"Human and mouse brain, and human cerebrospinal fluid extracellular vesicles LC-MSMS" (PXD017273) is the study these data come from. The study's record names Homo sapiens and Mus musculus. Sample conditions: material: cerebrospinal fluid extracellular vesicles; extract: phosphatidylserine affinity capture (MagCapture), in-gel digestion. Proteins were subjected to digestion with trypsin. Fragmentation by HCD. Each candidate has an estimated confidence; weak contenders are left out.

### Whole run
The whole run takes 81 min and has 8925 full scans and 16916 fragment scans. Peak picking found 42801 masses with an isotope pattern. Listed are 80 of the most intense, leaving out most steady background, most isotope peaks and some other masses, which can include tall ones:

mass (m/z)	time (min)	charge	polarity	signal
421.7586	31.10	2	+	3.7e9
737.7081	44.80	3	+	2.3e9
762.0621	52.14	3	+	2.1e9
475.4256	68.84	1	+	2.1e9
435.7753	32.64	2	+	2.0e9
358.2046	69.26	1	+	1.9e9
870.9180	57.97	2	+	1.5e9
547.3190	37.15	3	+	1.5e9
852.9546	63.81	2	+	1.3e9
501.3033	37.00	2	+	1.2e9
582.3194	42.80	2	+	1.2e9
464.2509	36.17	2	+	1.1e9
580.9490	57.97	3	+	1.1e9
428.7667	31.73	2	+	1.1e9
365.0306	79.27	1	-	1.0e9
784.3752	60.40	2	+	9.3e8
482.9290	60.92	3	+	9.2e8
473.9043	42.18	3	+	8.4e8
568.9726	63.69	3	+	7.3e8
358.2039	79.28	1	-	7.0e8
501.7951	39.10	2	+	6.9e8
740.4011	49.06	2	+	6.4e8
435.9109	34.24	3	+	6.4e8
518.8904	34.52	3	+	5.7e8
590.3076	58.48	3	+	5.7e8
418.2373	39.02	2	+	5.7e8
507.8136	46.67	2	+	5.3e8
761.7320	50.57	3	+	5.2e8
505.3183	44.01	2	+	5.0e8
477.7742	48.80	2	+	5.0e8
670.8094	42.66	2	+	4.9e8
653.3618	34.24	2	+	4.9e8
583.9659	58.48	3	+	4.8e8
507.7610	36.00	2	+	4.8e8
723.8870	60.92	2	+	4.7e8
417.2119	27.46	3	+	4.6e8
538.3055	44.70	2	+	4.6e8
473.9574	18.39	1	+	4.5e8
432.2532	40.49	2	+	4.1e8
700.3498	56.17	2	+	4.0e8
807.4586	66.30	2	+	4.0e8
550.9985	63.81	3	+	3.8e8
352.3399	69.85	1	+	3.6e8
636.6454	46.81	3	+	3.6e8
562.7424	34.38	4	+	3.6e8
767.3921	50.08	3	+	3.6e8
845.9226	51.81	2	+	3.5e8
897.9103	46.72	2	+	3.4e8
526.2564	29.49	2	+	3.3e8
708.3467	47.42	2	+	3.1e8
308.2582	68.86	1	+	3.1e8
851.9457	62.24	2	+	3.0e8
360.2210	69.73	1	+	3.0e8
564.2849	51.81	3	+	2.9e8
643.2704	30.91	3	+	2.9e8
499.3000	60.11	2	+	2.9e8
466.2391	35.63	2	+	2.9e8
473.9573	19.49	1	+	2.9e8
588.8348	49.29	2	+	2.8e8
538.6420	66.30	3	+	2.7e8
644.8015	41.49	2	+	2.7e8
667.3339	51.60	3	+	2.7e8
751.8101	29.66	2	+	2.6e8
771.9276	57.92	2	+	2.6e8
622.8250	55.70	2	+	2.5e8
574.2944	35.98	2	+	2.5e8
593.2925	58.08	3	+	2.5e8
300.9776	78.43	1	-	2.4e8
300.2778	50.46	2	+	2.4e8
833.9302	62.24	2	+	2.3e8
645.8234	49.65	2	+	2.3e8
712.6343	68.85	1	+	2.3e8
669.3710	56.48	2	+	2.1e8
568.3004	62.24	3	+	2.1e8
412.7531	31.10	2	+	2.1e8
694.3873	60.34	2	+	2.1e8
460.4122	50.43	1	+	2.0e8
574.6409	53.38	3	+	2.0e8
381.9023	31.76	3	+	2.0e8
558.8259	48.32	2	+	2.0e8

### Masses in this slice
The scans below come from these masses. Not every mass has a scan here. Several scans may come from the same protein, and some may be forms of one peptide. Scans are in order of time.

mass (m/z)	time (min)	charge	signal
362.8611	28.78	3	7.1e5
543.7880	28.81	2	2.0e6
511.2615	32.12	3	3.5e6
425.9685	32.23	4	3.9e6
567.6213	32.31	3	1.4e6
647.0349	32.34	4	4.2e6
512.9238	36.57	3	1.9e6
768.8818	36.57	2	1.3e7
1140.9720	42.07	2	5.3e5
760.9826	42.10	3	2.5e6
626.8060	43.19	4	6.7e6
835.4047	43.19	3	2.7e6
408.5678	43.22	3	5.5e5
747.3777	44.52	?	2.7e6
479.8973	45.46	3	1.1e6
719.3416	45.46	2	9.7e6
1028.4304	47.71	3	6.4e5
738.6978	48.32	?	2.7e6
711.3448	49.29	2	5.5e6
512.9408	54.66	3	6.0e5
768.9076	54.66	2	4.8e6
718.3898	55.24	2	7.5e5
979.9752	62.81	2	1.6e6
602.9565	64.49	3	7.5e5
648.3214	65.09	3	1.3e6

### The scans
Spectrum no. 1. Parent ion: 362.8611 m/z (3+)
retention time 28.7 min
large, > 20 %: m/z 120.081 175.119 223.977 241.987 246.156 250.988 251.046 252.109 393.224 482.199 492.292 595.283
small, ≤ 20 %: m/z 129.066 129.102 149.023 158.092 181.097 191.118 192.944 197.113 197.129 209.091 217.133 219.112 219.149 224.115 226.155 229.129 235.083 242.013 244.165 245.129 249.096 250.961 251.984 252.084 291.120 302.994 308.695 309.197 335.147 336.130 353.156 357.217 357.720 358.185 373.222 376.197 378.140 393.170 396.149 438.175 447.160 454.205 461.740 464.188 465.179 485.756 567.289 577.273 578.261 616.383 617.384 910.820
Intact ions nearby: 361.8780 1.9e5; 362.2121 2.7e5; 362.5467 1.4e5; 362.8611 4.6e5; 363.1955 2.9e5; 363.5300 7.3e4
Marked peaks: 175.119: y1 +R; 246.156: y2 +A; 393.224: y3 +F; 492.292: y4 +V; 252.109: b2 +NH; 353.156: b3 +T; 482.199: b4 +E; 595.283: b5 +I; 158.092: y1-NH3; 229.129: y2-NH3; 376.197: y3-NH3; 235.083: b2-NH3; 335.147: b3-H2O; 336.130: b3-NH3; 464.188: b4-H2O; 577.273: b5-H2O; 578.261: b5-NH3; 224.115: a2; 454.205: a4; 567.289: a5; 191.118: int FA-CO; 219.112: int FA; 120.081: immonium F
Top candidate: NHTEIVFAR - near certain, 99%

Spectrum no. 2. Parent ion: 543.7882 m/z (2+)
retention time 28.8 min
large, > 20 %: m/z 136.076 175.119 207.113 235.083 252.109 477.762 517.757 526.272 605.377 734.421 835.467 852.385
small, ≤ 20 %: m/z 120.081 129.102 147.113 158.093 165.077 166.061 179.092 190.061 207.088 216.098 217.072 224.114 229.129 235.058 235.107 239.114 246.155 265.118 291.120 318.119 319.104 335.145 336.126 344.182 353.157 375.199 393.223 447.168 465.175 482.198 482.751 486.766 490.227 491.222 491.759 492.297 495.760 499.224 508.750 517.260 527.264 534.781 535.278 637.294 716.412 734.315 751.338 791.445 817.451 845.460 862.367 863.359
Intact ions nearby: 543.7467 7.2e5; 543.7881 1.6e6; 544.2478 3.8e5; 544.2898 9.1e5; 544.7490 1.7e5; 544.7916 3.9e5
Same neutral mass as scan 1, in a different charge state and at about the same time. Recurring here: that scan's b2, b3, b4, y1, y2, y3 and y4.
Marked peaks: 175.119: y1 +R; 246.155: y2 +A; 393.223: y3 +F; 492.297: y4 +V; 605.377: y5 +I; 734.421: y6 +E; 835.467: y7 +T; 486.766: y8 2+ +H; 252.109: b2 +NH; 353.157: b3 +T; 482.198: b4 +E; 158.093: y1-NH3; 229.129: y2-NH3; 716.412: y6-H2O; 817.451: y7-H2O; 477.762: y8-H2O 2+; 235.083: b2-NH3; 335.145: b3-H2O; 336.126: b3-NH3; 465.175: b4-NH3; 224.114: a2; 534.781: precursor-H2O 2+; 535.278: precursor-NH3 2+; 239.114: int HT; 344.182: int TEI; 120.081: immonium F
Top candidate: NHTEIVFAR - near certain, 99%

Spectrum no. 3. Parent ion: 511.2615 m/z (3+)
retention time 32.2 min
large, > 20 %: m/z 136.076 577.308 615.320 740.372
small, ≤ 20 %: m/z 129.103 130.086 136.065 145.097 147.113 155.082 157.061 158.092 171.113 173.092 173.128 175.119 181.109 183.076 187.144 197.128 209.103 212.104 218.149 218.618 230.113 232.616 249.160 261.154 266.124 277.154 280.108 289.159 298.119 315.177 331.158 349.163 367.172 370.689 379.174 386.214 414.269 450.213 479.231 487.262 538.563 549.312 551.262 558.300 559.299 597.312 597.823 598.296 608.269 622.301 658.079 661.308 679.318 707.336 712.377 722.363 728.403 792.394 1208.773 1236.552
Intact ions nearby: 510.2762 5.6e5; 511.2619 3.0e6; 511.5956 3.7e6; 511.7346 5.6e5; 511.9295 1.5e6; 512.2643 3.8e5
Marked peaks: 175.119: y1 +R; 379.174: y3 +GM(ox); 450.213: y4 +A; 551.262: y5 +T; 622.301: y6 +A; 679.318: y7 +G; 792.394: y8 +L; 209.103: b2 +HA; 266.124: b3 +G; 367.172: b4 +T; 232.616: b5 2+ +P; 577.308: b6 +L; 289.159: b6 2+; 740.372: b7 +Y; 370.689: b7 2+; 158.092: y1-NH3; 315.177: y3-CH4SO; 386.214: y4-CH4SO; 487.262: y5-CH4SO; 558.300: y6-CH4SO; 615.320: y7-CH4SO; 661.308: y7-H2O; 331.158: y7-H2O 2+; 728.403: y8-CH4SO; 349.163: b4-H2O; 559.299: b6-H2O; 722.363: b7-H2O; 181.109: a2; 549.312: a6; 712.377: a7; 145.097: int AT-CO; 155.082: int AT-H2O; 171.113: int LG; 173.092: int AT; 212.104: int AGT-H2O; 230.113: int AGT; 249.160: int LY-CO; 277.154: int LY; 136.076: immonium Y
Top candidate: HAGTPLYLGATAGM(ox)R - near certain, 99%

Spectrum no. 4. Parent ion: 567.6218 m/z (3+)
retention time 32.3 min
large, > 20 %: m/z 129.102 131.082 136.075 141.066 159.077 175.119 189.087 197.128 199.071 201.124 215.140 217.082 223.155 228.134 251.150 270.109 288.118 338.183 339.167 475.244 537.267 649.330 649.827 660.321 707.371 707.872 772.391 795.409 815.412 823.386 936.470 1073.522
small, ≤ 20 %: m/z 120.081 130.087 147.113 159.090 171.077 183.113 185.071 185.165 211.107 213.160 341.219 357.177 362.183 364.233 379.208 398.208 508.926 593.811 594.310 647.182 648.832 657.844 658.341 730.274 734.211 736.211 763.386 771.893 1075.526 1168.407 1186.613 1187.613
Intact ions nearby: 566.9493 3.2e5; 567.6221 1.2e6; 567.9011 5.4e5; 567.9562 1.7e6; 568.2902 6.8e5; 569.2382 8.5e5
Marked peaks: 175.119: y1 +R; 338.183: y2 +Y; 475.244: y3 +H; 660.321: y5 +GQ; 823.386: y6 +Y; 936.470: y7 +L; 1073.522: y8 +H; 537.267: y8 2+; 1186.613: y9 +L; 593.811: y9 2+; 657.844: y10 2+ +Q; 707.371: y11 2+ +V; 771.893: y12 2+ +E; 815.412: y13 2+ +S; 159.077: b2 +AS; 288.118: b3 +E; 649.330: y10-NH3 2+; 763.386: y12-NH3 2+; 141.066: b2-H2O; 270.109: b3-H2O; 131.082: a2; 189.087: int SE-CO; 199.071: int SE-H2O; 217.082: int SE; 223.155: int LH-CO; 228.134: int VQ; 251.150: int LH; 339.167: int EVQ-H2O; 341.219: int VQL; 357.177: int EVQ; 364.233: int LHL; 379.208: int QLH; 136.075: immonium Y; 594.310: y9 2+ isotope; 649.827: y10-NH3 2+ isotope; 658.341: y10 2+ isotope; 707.872: y11 2+ isotope; 772.391: y12 2+ isotope; 1187.613: y9 isotope
Top candidate: ASEVQLHLYGQHYR - near certain, 99%

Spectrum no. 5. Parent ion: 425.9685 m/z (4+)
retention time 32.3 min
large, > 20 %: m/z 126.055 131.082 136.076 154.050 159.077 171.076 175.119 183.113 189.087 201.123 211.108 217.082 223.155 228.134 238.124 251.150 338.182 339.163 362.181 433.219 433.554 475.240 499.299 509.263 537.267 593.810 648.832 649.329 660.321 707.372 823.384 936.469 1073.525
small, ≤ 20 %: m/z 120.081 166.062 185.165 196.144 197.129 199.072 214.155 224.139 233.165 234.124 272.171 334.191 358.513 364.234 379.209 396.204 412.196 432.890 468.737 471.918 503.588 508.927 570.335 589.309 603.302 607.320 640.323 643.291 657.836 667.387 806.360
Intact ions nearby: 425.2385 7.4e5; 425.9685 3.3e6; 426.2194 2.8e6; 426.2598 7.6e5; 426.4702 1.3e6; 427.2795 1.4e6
The same neutral mass as scan 4, in a different charge state and at about the same time. Recurring here: scan 4's y5, y6, y7, y8, y8 2+, y9 2+, y10 2+ and y11 2+.
Marked peaks: 175.119: y1 +R; 338.182: y2 +Y; 475.240: y3 +H; 238.124: y3 2+; 603.302: y4 +Q; 660.321: y5 +G; 823.384: y6 +Y; 412.196: y6 2+; 936.469: y7 +L; 468.737: y7 2+; 1073.525: y8 +H; 537.267: y8 2+; 358.513: y8 3+; 593.810: y9 2+ +L; 396.204: y9 3+; 657.836: y10 2+ +Q; 707.372: y11 2+ +V; 471.918: y11 3+; 159.077: b2 +AS; 643.291: y5-NH3; 806.360: y6-NH3; 649.329: y10-NH3 2+; 131.082: a2; 189.087: int SE-CO; 199.072: int SE-H2O; 217.082: int SE; 223.155: int LH-CO; 228.134: int VQ; 251.150: int LH; 364.234: int LHL; 379.209: int QLH; 136.076: immonium Y
Top candidate: ASEVQLHLYGQHYR - near certain, 99%

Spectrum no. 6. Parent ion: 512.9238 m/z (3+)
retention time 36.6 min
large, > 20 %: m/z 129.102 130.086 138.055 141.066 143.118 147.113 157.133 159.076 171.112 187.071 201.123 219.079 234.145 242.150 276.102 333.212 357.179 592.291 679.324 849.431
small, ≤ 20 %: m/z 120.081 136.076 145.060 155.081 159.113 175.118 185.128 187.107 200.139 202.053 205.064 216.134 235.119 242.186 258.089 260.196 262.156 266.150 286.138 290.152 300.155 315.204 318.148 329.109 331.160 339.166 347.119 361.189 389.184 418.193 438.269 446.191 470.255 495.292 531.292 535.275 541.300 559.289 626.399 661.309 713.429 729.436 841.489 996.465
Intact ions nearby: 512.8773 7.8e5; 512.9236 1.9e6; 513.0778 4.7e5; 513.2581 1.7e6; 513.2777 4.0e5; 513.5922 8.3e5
Marked peaks: 147.113: y1 +K; 234.145: y2 +S; 333.212: y3 +V; 535.275: y5 +SD; 592.291: y6 +G; 679.324: y7 +S; 849.431: y9 +GI; 996.465: y10 +M(ox); 187.071: b2 +AD; 300.155: b3 +I; 357.179: b4 +G; 470.255: b5 +I; 541.300: b6 +A; 129.102: y1-H2O; 130.086: y1-NH3; 216.134: y2-H2O; 315.204: y3-H2O; 661.309: y7-H2O; 331.160: y7-H2O 2+; 339.166: b4-H2O; 159.076: a2; 143.118: int IG-CO; 145.060: int SG; 157.133: int IA-CO; 159.113: int VS-CO; 171.112: int IG; 185.128: int IA; 187.107: int VS; 201.123: int IS; 205.064: int M(ox)G; 219.079: int AM(ox); 242.150: int GIA; 276.102: int AM(ox)G; 286.138: int DIG; 318.148: int M(ox)GI; 347.119: int SGSD; 389.184: int GIAM(ox)
Top candidate: ADIGIAM(ox)GISGSDVSK - near certain, 99%

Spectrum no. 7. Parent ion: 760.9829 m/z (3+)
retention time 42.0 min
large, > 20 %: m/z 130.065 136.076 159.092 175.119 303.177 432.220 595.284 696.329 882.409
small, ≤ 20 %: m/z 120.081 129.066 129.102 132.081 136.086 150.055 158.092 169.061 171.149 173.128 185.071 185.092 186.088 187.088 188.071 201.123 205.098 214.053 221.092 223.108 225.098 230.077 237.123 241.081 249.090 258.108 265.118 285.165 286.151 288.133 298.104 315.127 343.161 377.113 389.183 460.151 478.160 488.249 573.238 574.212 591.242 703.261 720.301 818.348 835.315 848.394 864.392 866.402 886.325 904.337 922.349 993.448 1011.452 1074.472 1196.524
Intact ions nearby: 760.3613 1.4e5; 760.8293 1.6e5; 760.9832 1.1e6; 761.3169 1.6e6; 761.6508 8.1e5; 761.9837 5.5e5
Marked peaks: 175.119: y1 +R; 303.177: y2 +Q; 432.220: y3 +E; 595.284: y4 +Y; 696.329: y5 +T; 882.409: y6 +W; 1011.452: y7 +E; 1196.524: y9 +GQ; 249.090: b2 +TM(ox); 478.160: b4 +ND; 591.242: b5 +L; 835.315: b7 +ED; 922.349: b8 +S; 158.092: y1-NH3; 285.165: y2-H2O; 286.151: y2-NH3; 864.392: y6-H2O; 993.448: y7-H2O; 185.092: b2-CH4SO; 460.151: b4-H2O; 573.238: b5-H2O; 574.212: b5-NH3; 703.261: b6-NH3; 904.337: b8-H2O; 186.088: int GQ; 221.092: int YG; 230.077: int ND; 237.123: int TY-CO; 258.108: int QE; 265.118: int TY; 288.133: int WT; 315.127: int GQE; 343.161: int NDL; 377.113: int M(ox)ND; 136.076: immonium Y; 159.092: immonium W
Top candidate: TM(ox)NDLEDSYGQEWTYEQR - near certain, 99%

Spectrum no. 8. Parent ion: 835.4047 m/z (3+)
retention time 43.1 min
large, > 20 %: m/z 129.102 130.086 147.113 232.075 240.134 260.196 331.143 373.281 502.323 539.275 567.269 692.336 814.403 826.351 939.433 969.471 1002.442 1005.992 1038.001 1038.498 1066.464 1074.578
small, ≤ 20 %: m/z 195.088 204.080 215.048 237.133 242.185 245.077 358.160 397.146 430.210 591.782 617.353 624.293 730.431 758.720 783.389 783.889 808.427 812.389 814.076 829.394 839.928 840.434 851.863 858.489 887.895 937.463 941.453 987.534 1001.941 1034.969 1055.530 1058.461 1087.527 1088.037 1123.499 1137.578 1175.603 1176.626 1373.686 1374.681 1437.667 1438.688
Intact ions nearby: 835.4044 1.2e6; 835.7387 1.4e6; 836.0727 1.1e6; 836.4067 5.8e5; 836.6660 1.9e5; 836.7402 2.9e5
Marked peaks: 147.113: y1 +K; 260.196: y2 +L; 373.281: y3 +I; 502.323: y4 +E; 617.353: y5 +D; 730.431: y6 +L; 858.489: y7 +Q; 987.534: y8 +E; 1175.603: y10 +TS; 1437.667: y12 +DM(ox); 783.389: y13 2+ +K; 839.928: y14 2+ +L; 969.471: y17 2+ +GSD; 1038.001: y18 2+ +H; 1087.527: y19 2+ +V; 232.075: b2 +AC(cam); 331.143: b3 +V; 430.210: b4 +V; 567.269: b5 +H; 624.293: b6 +G; 826.351: b8 +SD; 939.433: b9 +L; 591.782: b11 2+ +KD; 887.895: b16 2+; 1001.941: b18 2+ +LD; 1066.464: b19 2+ +E; 129.102: y1-H2O; 130.086: y1-NH3; 242.185: y2-H2O; 1055.530: y19-CH4SO 2+; 204.080: a2; 539.275: a5; 814.076: precursor-CH4SO 3+; 829.394: precursor-H2O 3+; 195.088: int HG; 237.133: int VH; 245.077: int DE; 358.160: int LDE; 397.146: int HGSD; 814.403: precursor-CH4SO 3+ isotope; 840.434: y14 2+ isotope; 1002.442: b18 2+ isotope; 1038.498: y18 2+ isotope; 1088.037: y19 2+ isotope
Top candidate: AC(cam)VVHGSDLKDM(ox)TSEQLDEILK - near certain, 99%

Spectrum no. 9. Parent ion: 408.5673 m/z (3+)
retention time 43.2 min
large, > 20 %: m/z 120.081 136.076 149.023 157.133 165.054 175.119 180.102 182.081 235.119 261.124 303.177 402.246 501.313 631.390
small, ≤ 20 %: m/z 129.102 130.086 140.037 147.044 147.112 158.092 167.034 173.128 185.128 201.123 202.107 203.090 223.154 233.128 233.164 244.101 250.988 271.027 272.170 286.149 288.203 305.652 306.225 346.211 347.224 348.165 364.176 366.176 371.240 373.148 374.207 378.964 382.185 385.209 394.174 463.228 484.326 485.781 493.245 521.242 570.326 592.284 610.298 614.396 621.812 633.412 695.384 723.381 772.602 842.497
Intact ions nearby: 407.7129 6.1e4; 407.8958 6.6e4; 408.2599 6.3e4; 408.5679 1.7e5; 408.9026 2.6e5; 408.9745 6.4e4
Marked peaks: 175.119: y1 +R; 303.177: y2 +Q; 402.246: y3 +V; 501.313: y4 +V; 614.396: y5 +L; 382.185: b3 +FPH; 610.298: b5 +ID; 305.652: b5 2+; 723.381: b6 +L; 158.092: y1-NH3; 286.149: y2-NH3; 364.176: b3-H2O; 592.284: b5-H2O; 695.384: a6; 366.176: int HID; 463.228: int PHID; 120.081: immonium F
Top candidate: FPHIDLVVQR - near certain, 99%

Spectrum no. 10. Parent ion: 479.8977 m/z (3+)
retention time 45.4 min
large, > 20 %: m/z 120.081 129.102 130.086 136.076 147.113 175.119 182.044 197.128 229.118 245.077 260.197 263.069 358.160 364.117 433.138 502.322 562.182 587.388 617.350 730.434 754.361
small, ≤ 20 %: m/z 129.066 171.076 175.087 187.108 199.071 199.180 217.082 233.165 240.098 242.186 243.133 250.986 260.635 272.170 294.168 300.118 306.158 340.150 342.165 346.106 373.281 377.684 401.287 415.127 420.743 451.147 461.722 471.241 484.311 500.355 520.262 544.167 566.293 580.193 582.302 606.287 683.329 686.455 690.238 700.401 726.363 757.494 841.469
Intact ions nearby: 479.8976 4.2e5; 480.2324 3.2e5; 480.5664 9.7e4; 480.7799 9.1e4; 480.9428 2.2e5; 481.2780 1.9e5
Compared with scan 8, this peptide measures about 1066.52 Da lighter. Recurring here: that scan's y1, y2, y3, y4, y5 and y6.
Marked peaks: 147.113: y1 +K; 260.197: y2 +L; 373.281: y3 +I; 502.322: y4 +E; 617.350: y5 +D; 730.434: y6 +L; 263.069: b2 +DM(ox); 364.117: b3 +T; 451.147: b4 +S; 580.193: b5 +E; 129.102: y1-H2O; 130.086: y1-NH3; 242.186: y2-H2O; 484.311: y4-H2O; 841.469: y7-NH3; 420.743: y7-H2O 2+; 199.071: b2-CH4SO; 300.118: b3-CH4SO; 346.106: b3-H2O; 433.138: b4-H2O; 562.182: b5-H2O; 690.238: b6-H2O; 217.082: int SE; 229.118: int LD; 243.133: int EI; 245.077: int DE; 340.150: int LDE-H2O; 358.160: int LDE
Top candidate: DM(ox)TSEQLDEILK - near certain, 99%

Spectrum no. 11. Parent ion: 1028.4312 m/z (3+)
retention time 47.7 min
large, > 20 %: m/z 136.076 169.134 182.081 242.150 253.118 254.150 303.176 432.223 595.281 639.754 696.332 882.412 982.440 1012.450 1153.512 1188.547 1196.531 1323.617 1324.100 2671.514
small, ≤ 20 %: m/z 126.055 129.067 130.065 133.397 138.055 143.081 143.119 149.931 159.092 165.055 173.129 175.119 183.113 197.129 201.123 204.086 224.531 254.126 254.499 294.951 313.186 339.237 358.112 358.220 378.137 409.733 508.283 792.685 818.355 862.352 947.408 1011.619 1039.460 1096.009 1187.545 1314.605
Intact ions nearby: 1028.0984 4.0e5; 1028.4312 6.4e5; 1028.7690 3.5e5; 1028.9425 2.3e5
Marked peaks: 175.119: y1 +R; 303.176: y2 +Q; 432.223: y3 +E; 595.281: y4 +Y; 696.332: y5 +T; 882.412: y6 +W; 1196.531: y9 +GQE; 639.754: b10 2+; 201.123: a2; 136.076: immonium Y; 159.092: immonium W
Top candidate: LDWDDRTM(ox)NDLEDSYGQEWTYEQR selected as M+2 - very likely, 90%

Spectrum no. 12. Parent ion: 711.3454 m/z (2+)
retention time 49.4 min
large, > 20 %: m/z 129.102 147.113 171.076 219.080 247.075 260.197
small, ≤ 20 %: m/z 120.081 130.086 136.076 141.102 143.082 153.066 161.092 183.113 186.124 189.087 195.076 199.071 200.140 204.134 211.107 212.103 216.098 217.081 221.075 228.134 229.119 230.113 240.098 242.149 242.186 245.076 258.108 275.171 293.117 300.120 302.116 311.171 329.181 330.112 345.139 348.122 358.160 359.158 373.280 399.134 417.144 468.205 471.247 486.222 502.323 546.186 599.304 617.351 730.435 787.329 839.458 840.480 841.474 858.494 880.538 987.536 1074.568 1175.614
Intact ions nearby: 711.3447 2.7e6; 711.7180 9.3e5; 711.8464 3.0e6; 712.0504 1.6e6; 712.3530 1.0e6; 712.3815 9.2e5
Against scan 10, this peptide measures about 16.00 Da lighter. Shared peaks include that scan's y1, y2, y3, y4, y5 and y6. Moved by the same mass: that scan's b2 to 247.075, b3 to 348.122.
Marked peaks: 147.113: y1 +K; 260.197: y2 +L; 373.280: y3 +I; 502.323: y4 +E; 617.351: y5 +D; 730.435: y6 +L; 858.494: y7 +Q; 987.536: y8 +E; 1074.568: y9 +S; 1175.614: y10 +T; 247.075: b2 +DM; 348.122: b3 +T; 129.102: y1-H2O; 130.086: y1-NH3; 242.186: y2-H2O; 840.480: y7-H2O; 841.474: y7-NH3; 330.112: b3-H2O; 417.144: b4-H2O; 546.186: b5-H2O; 787.329: b7-H2O; 219.080: a2; 161.092: int TS-CO; 171.076: int TS-H2O; 189.087: int TS; 199.071: int SE-H2O; 217.081: int SE; 229.119: int LD; 230.113: int EQ-CO; 240.098: int EQ-H2O; 242.149: int QL; 245.076: int DE; 258.108: int EQ; 345.139: int SEQ; 358.160: int LDE; 471.247: int LDEI; 486.222: int EQLD
Top candidate: DMTSEQLDEILK - near certain, 99%

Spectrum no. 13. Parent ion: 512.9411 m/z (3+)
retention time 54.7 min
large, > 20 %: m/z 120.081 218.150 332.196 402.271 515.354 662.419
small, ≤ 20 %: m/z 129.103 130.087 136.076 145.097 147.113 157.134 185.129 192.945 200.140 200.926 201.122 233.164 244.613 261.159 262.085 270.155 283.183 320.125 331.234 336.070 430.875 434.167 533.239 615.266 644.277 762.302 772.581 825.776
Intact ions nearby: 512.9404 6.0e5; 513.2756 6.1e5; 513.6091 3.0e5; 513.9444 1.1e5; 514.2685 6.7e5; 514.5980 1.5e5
Marked peaks: 147.113: y1 +K; 218.150: y2 +A; 331.234: y3 +I; 402.271: y4 +A; 515.354: y5 +L; 662.419: y6 +F; 320.125: b3 +TAM(ox); 434.167: b4 +N; 533.239: b5 +V; 762.302: b7 +ND; 129.103: y1-H2O; 130.087: y1-NH3; 200.140: y2-H2O; 201.122: y2-NH3; 145.097: a2; 157.134: int LA-CO; 185.129: int LA; 233.164: int LF-CO; 261.159: int LF; 262.085: int M(ox)N; 332.196: int FLA; 120.081: immonium F
Top candidate: TAM(ox)NVNDLFLAIAK - near certain, 99%

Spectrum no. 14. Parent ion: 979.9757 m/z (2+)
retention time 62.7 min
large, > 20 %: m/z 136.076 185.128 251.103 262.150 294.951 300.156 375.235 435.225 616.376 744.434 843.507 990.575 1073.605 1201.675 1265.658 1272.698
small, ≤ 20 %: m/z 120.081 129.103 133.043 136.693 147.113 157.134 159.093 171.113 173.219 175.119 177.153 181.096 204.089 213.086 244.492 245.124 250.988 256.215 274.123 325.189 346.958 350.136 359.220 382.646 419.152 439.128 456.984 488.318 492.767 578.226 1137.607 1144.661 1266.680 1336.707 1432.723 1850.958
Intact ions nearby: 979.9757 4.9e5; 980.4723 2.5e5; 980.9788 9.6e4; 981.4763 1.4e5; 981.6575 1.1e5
Marked peaks: 175.119: y1 +R; 262.150: y2 +S; 375.235: y3 +L; 488.318: y4 +L; 616.376: y5 +Q; 744.434: y6 +Q; 843.507: y7 +V; 990.575: y8 +F; 1137.607: y9 +M(ox); 1265.658: y11 +GA; 1336.707: y12 +A; 185.128: b2 +LA; 300.156: b3 +D; 245.124: y2-NH3; 1073.605: y9-CH4SO; 1201.675: y11-CH4SO; 1272.698: y12-CH4SO; 157.134: a2; 350.136: int ADY; 439.128: int DYC(cam); 120.081: immonium F; 133.043: immonium C(cam); 136.076: immonium Y
Top candidate: LADYC(cam)AGAM(ox)FVQQLLSR - near certain, 99%

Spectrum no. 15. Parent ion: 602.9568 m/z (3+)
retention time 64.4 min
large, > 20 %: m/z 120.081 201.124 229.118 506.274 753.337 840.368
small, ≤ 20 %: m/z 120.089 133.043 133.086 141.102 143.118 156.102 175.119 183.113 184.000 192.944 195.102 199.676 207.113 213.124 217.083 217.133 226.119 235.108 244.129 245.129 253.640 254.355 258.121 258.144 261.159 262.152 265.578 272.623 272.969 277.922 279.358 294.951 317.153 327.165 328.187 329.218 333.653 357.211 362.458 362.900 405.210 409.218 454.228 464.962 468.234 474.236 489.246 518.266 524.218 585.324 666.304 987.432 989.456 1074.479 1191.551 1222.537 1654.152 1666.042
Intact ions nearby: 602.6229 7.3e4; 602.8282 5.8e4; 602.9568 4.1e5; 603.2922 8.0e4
Marked peaks: 175.119: y1 +R; 262.152: y2 +S; 409.218: y3 +F; 506.274: y4 +P; 253.640: y4 2+; 666.304: y5 +C(cam); 333.653: y5 2+; 753.337: y6 +S; 840.368: y7 +S; 987.432: y8 +F; 1074.479: y9 +S; 229.118: b2 +DL; 328.187: b3 +V; 585.324: b6 +SGL; 245.129: y2-NH3; 489.246: y4-NH3; 454.228: b5-H2O; 201.124: a2; 207.113: int FS-CO; 226.119: int VSG-H2O; 235.108: int FS; 244.129: int VSG; 258.144: int SGL; 261.159: int LF; 357.211: int LVSG; 120.081: immonium F; 133.043: immonium C(cam)
Top candidate: DLVSGLFSFSSC(cam)PFSR selected as M+1 - near certain, 99%

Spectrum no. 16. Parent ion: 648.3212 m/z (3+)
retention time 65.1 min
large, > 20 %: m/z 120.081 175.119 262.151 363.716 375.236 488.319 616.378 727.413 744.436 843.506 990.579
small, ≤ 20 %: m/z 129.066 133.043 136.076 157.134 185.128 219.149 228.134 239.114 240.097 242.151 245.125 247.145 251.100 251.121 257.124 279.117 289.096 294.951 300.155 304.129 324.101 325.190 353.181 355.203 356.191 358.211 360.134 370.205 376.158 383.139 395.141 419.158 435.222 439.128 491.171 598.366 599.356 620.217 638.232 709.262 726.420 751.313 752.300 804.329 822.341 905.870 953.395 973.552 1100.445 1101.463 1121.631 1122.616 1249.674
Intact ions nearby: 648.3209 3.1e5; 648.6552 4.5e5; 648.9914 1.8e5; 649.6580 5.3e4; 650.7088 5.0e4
Relative to scan 14, the neutral mass is about 16.00 Da lighter. Recurring here: that scan's y1, y2, y3, y4, y5, y6, y7 and y8. Shifted by that mass: scan 14's y11 to 1249.674.
Marked peaks: 175.119: y1 +R; 262.151: y2 +S; 375.236: y3 +L; 488.319: y4 +L; 616.378: y5 +Q; 744.436: y6 +Q; 843.506: y7 +V; 990.579: y8 +F; 1249.674: y11 +GAM; 185.128: b2 +LA; 300.155: b3 +D; 751.313: b7; 822.341: b8 +A; 953.395: b9 +M; 1100.445: b10 +F; 245.125: y2-NH3; 358.211: y3-NH3; 598.366: y5-H2O; 599.356: y5-NH3; 726.420: y6-H2O; 727.413: y6-NH3; 363.716: y6-H2O 2+; 973.552: y8-NH3; 804.329: b8-H2O; 157.134: a2; 129.066: int AG; 219.149: int FV-CO; 228.134: int VQ; 242.151: int QL; 247.145: int FV; 251.121: int MF-CO; 257.124: int QQ; 279.117: int MF; 289.096: int C(cam)AG; 324.101: int YC(cam); 356.191: int VQQ; 360.134: int C(cam)AGA; 395.141: int YC(cam)A; 439.128: int DYC(cam); 120.081: immonium F; 133.043: immonium C(cam); 136.076: immonium Y
Top candidate: LADYC(cam)AGAMFVQQLLSR - near certain, 99%

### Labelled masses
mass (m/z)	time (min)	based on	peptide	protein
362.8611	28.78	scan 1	NHTEIVFAR	ATP1A2 (or a close relative)
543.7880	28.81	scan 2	NHTEIVFAR	ATP1A2 (or a close relative)
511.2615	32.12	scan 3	HAGTPLYLGATAGM(ox)R	ENTPD2
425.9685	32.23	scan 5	ASEVQLHLYGQHYR	ENTPD2
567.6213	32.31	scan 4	ASEVQLHLYGQHYR	ENTPD2
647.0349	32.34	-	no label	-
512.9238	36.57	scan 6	ADIGIAM(ox)GISGSDVSK	ATP1A2 (or a close relative)
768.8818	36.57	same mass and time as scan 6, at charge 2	ADIGIAM(ox)GISGSDVSK	ATP1A2 (or a close relative)
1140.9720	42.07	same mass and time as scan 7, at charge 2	TM(ox)NDLEDSYGQEWTYEQR	ATP1A2
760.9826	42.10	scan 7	TM(ox)NDLEDSYGQEWTYEQR	ATP1A2
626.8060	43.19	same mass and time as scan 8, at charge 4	AC(cam)VVHGSDLKDM(ox)TSEQLDEILK	ATP1A2
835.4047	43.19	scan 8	AC(cam)VVHGSDLKDM(ox)TSEQLDEILK	ATP1A2
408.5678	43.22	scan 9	FPHIDLVVQR	NIBAN1
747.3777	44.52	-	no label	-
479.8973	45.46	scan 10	DM(ox)TSEQLDEILK	ATP1A2
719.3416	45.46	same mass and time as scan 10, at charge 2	DM(ox)TSEQLDEILK	ATP1A2
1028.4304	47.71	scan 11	LDWDDRTM(ox)NDLEDSYGQEWTYEQR selected as M+2	ATP1A2
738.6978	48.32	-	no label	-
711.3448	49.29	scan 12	DMTSEQLDEILK	ATP1A2
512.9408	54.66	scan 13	TAM(ox)NVNDLFLAIAK	RAB5B
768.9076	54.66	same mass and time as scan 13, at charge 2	TAM(ox)NVNDLFLAIAK	RAB5B
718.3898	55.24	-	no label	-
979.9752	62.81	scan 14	LADYC(cam)AGAM(ox)FVQQLLSR	ENTPD2
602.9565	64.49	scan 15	DLVSGLFSFSSC(cam)PFSR selected as M+1	ENTPD2
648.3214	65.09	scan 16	LADYC(cam)AGAMFVQQLLSR	ENTPD2

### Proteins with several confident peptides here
- Scans 1, 2, 6, 7, 8, 10, 11 and 12: 6 peptides of Sodium/potassium-transporting ATPase subunit alpha-2 (ATP1A2, P50993). These scans cover residues 659-689, 725-740 and 885-908 of its 1020 residues. 2 of the peptides could also come from a close relative.
- Scans 3, 4, 5, 14, 15 and 16: 4 peptides of Ectonucleoside triphosphate diphosphohydrolase 2 (ENTPD2, Q9Y5L3). These scans cover residues 112-126, 221-234, 312-327 and 395-411 of its 495 residues.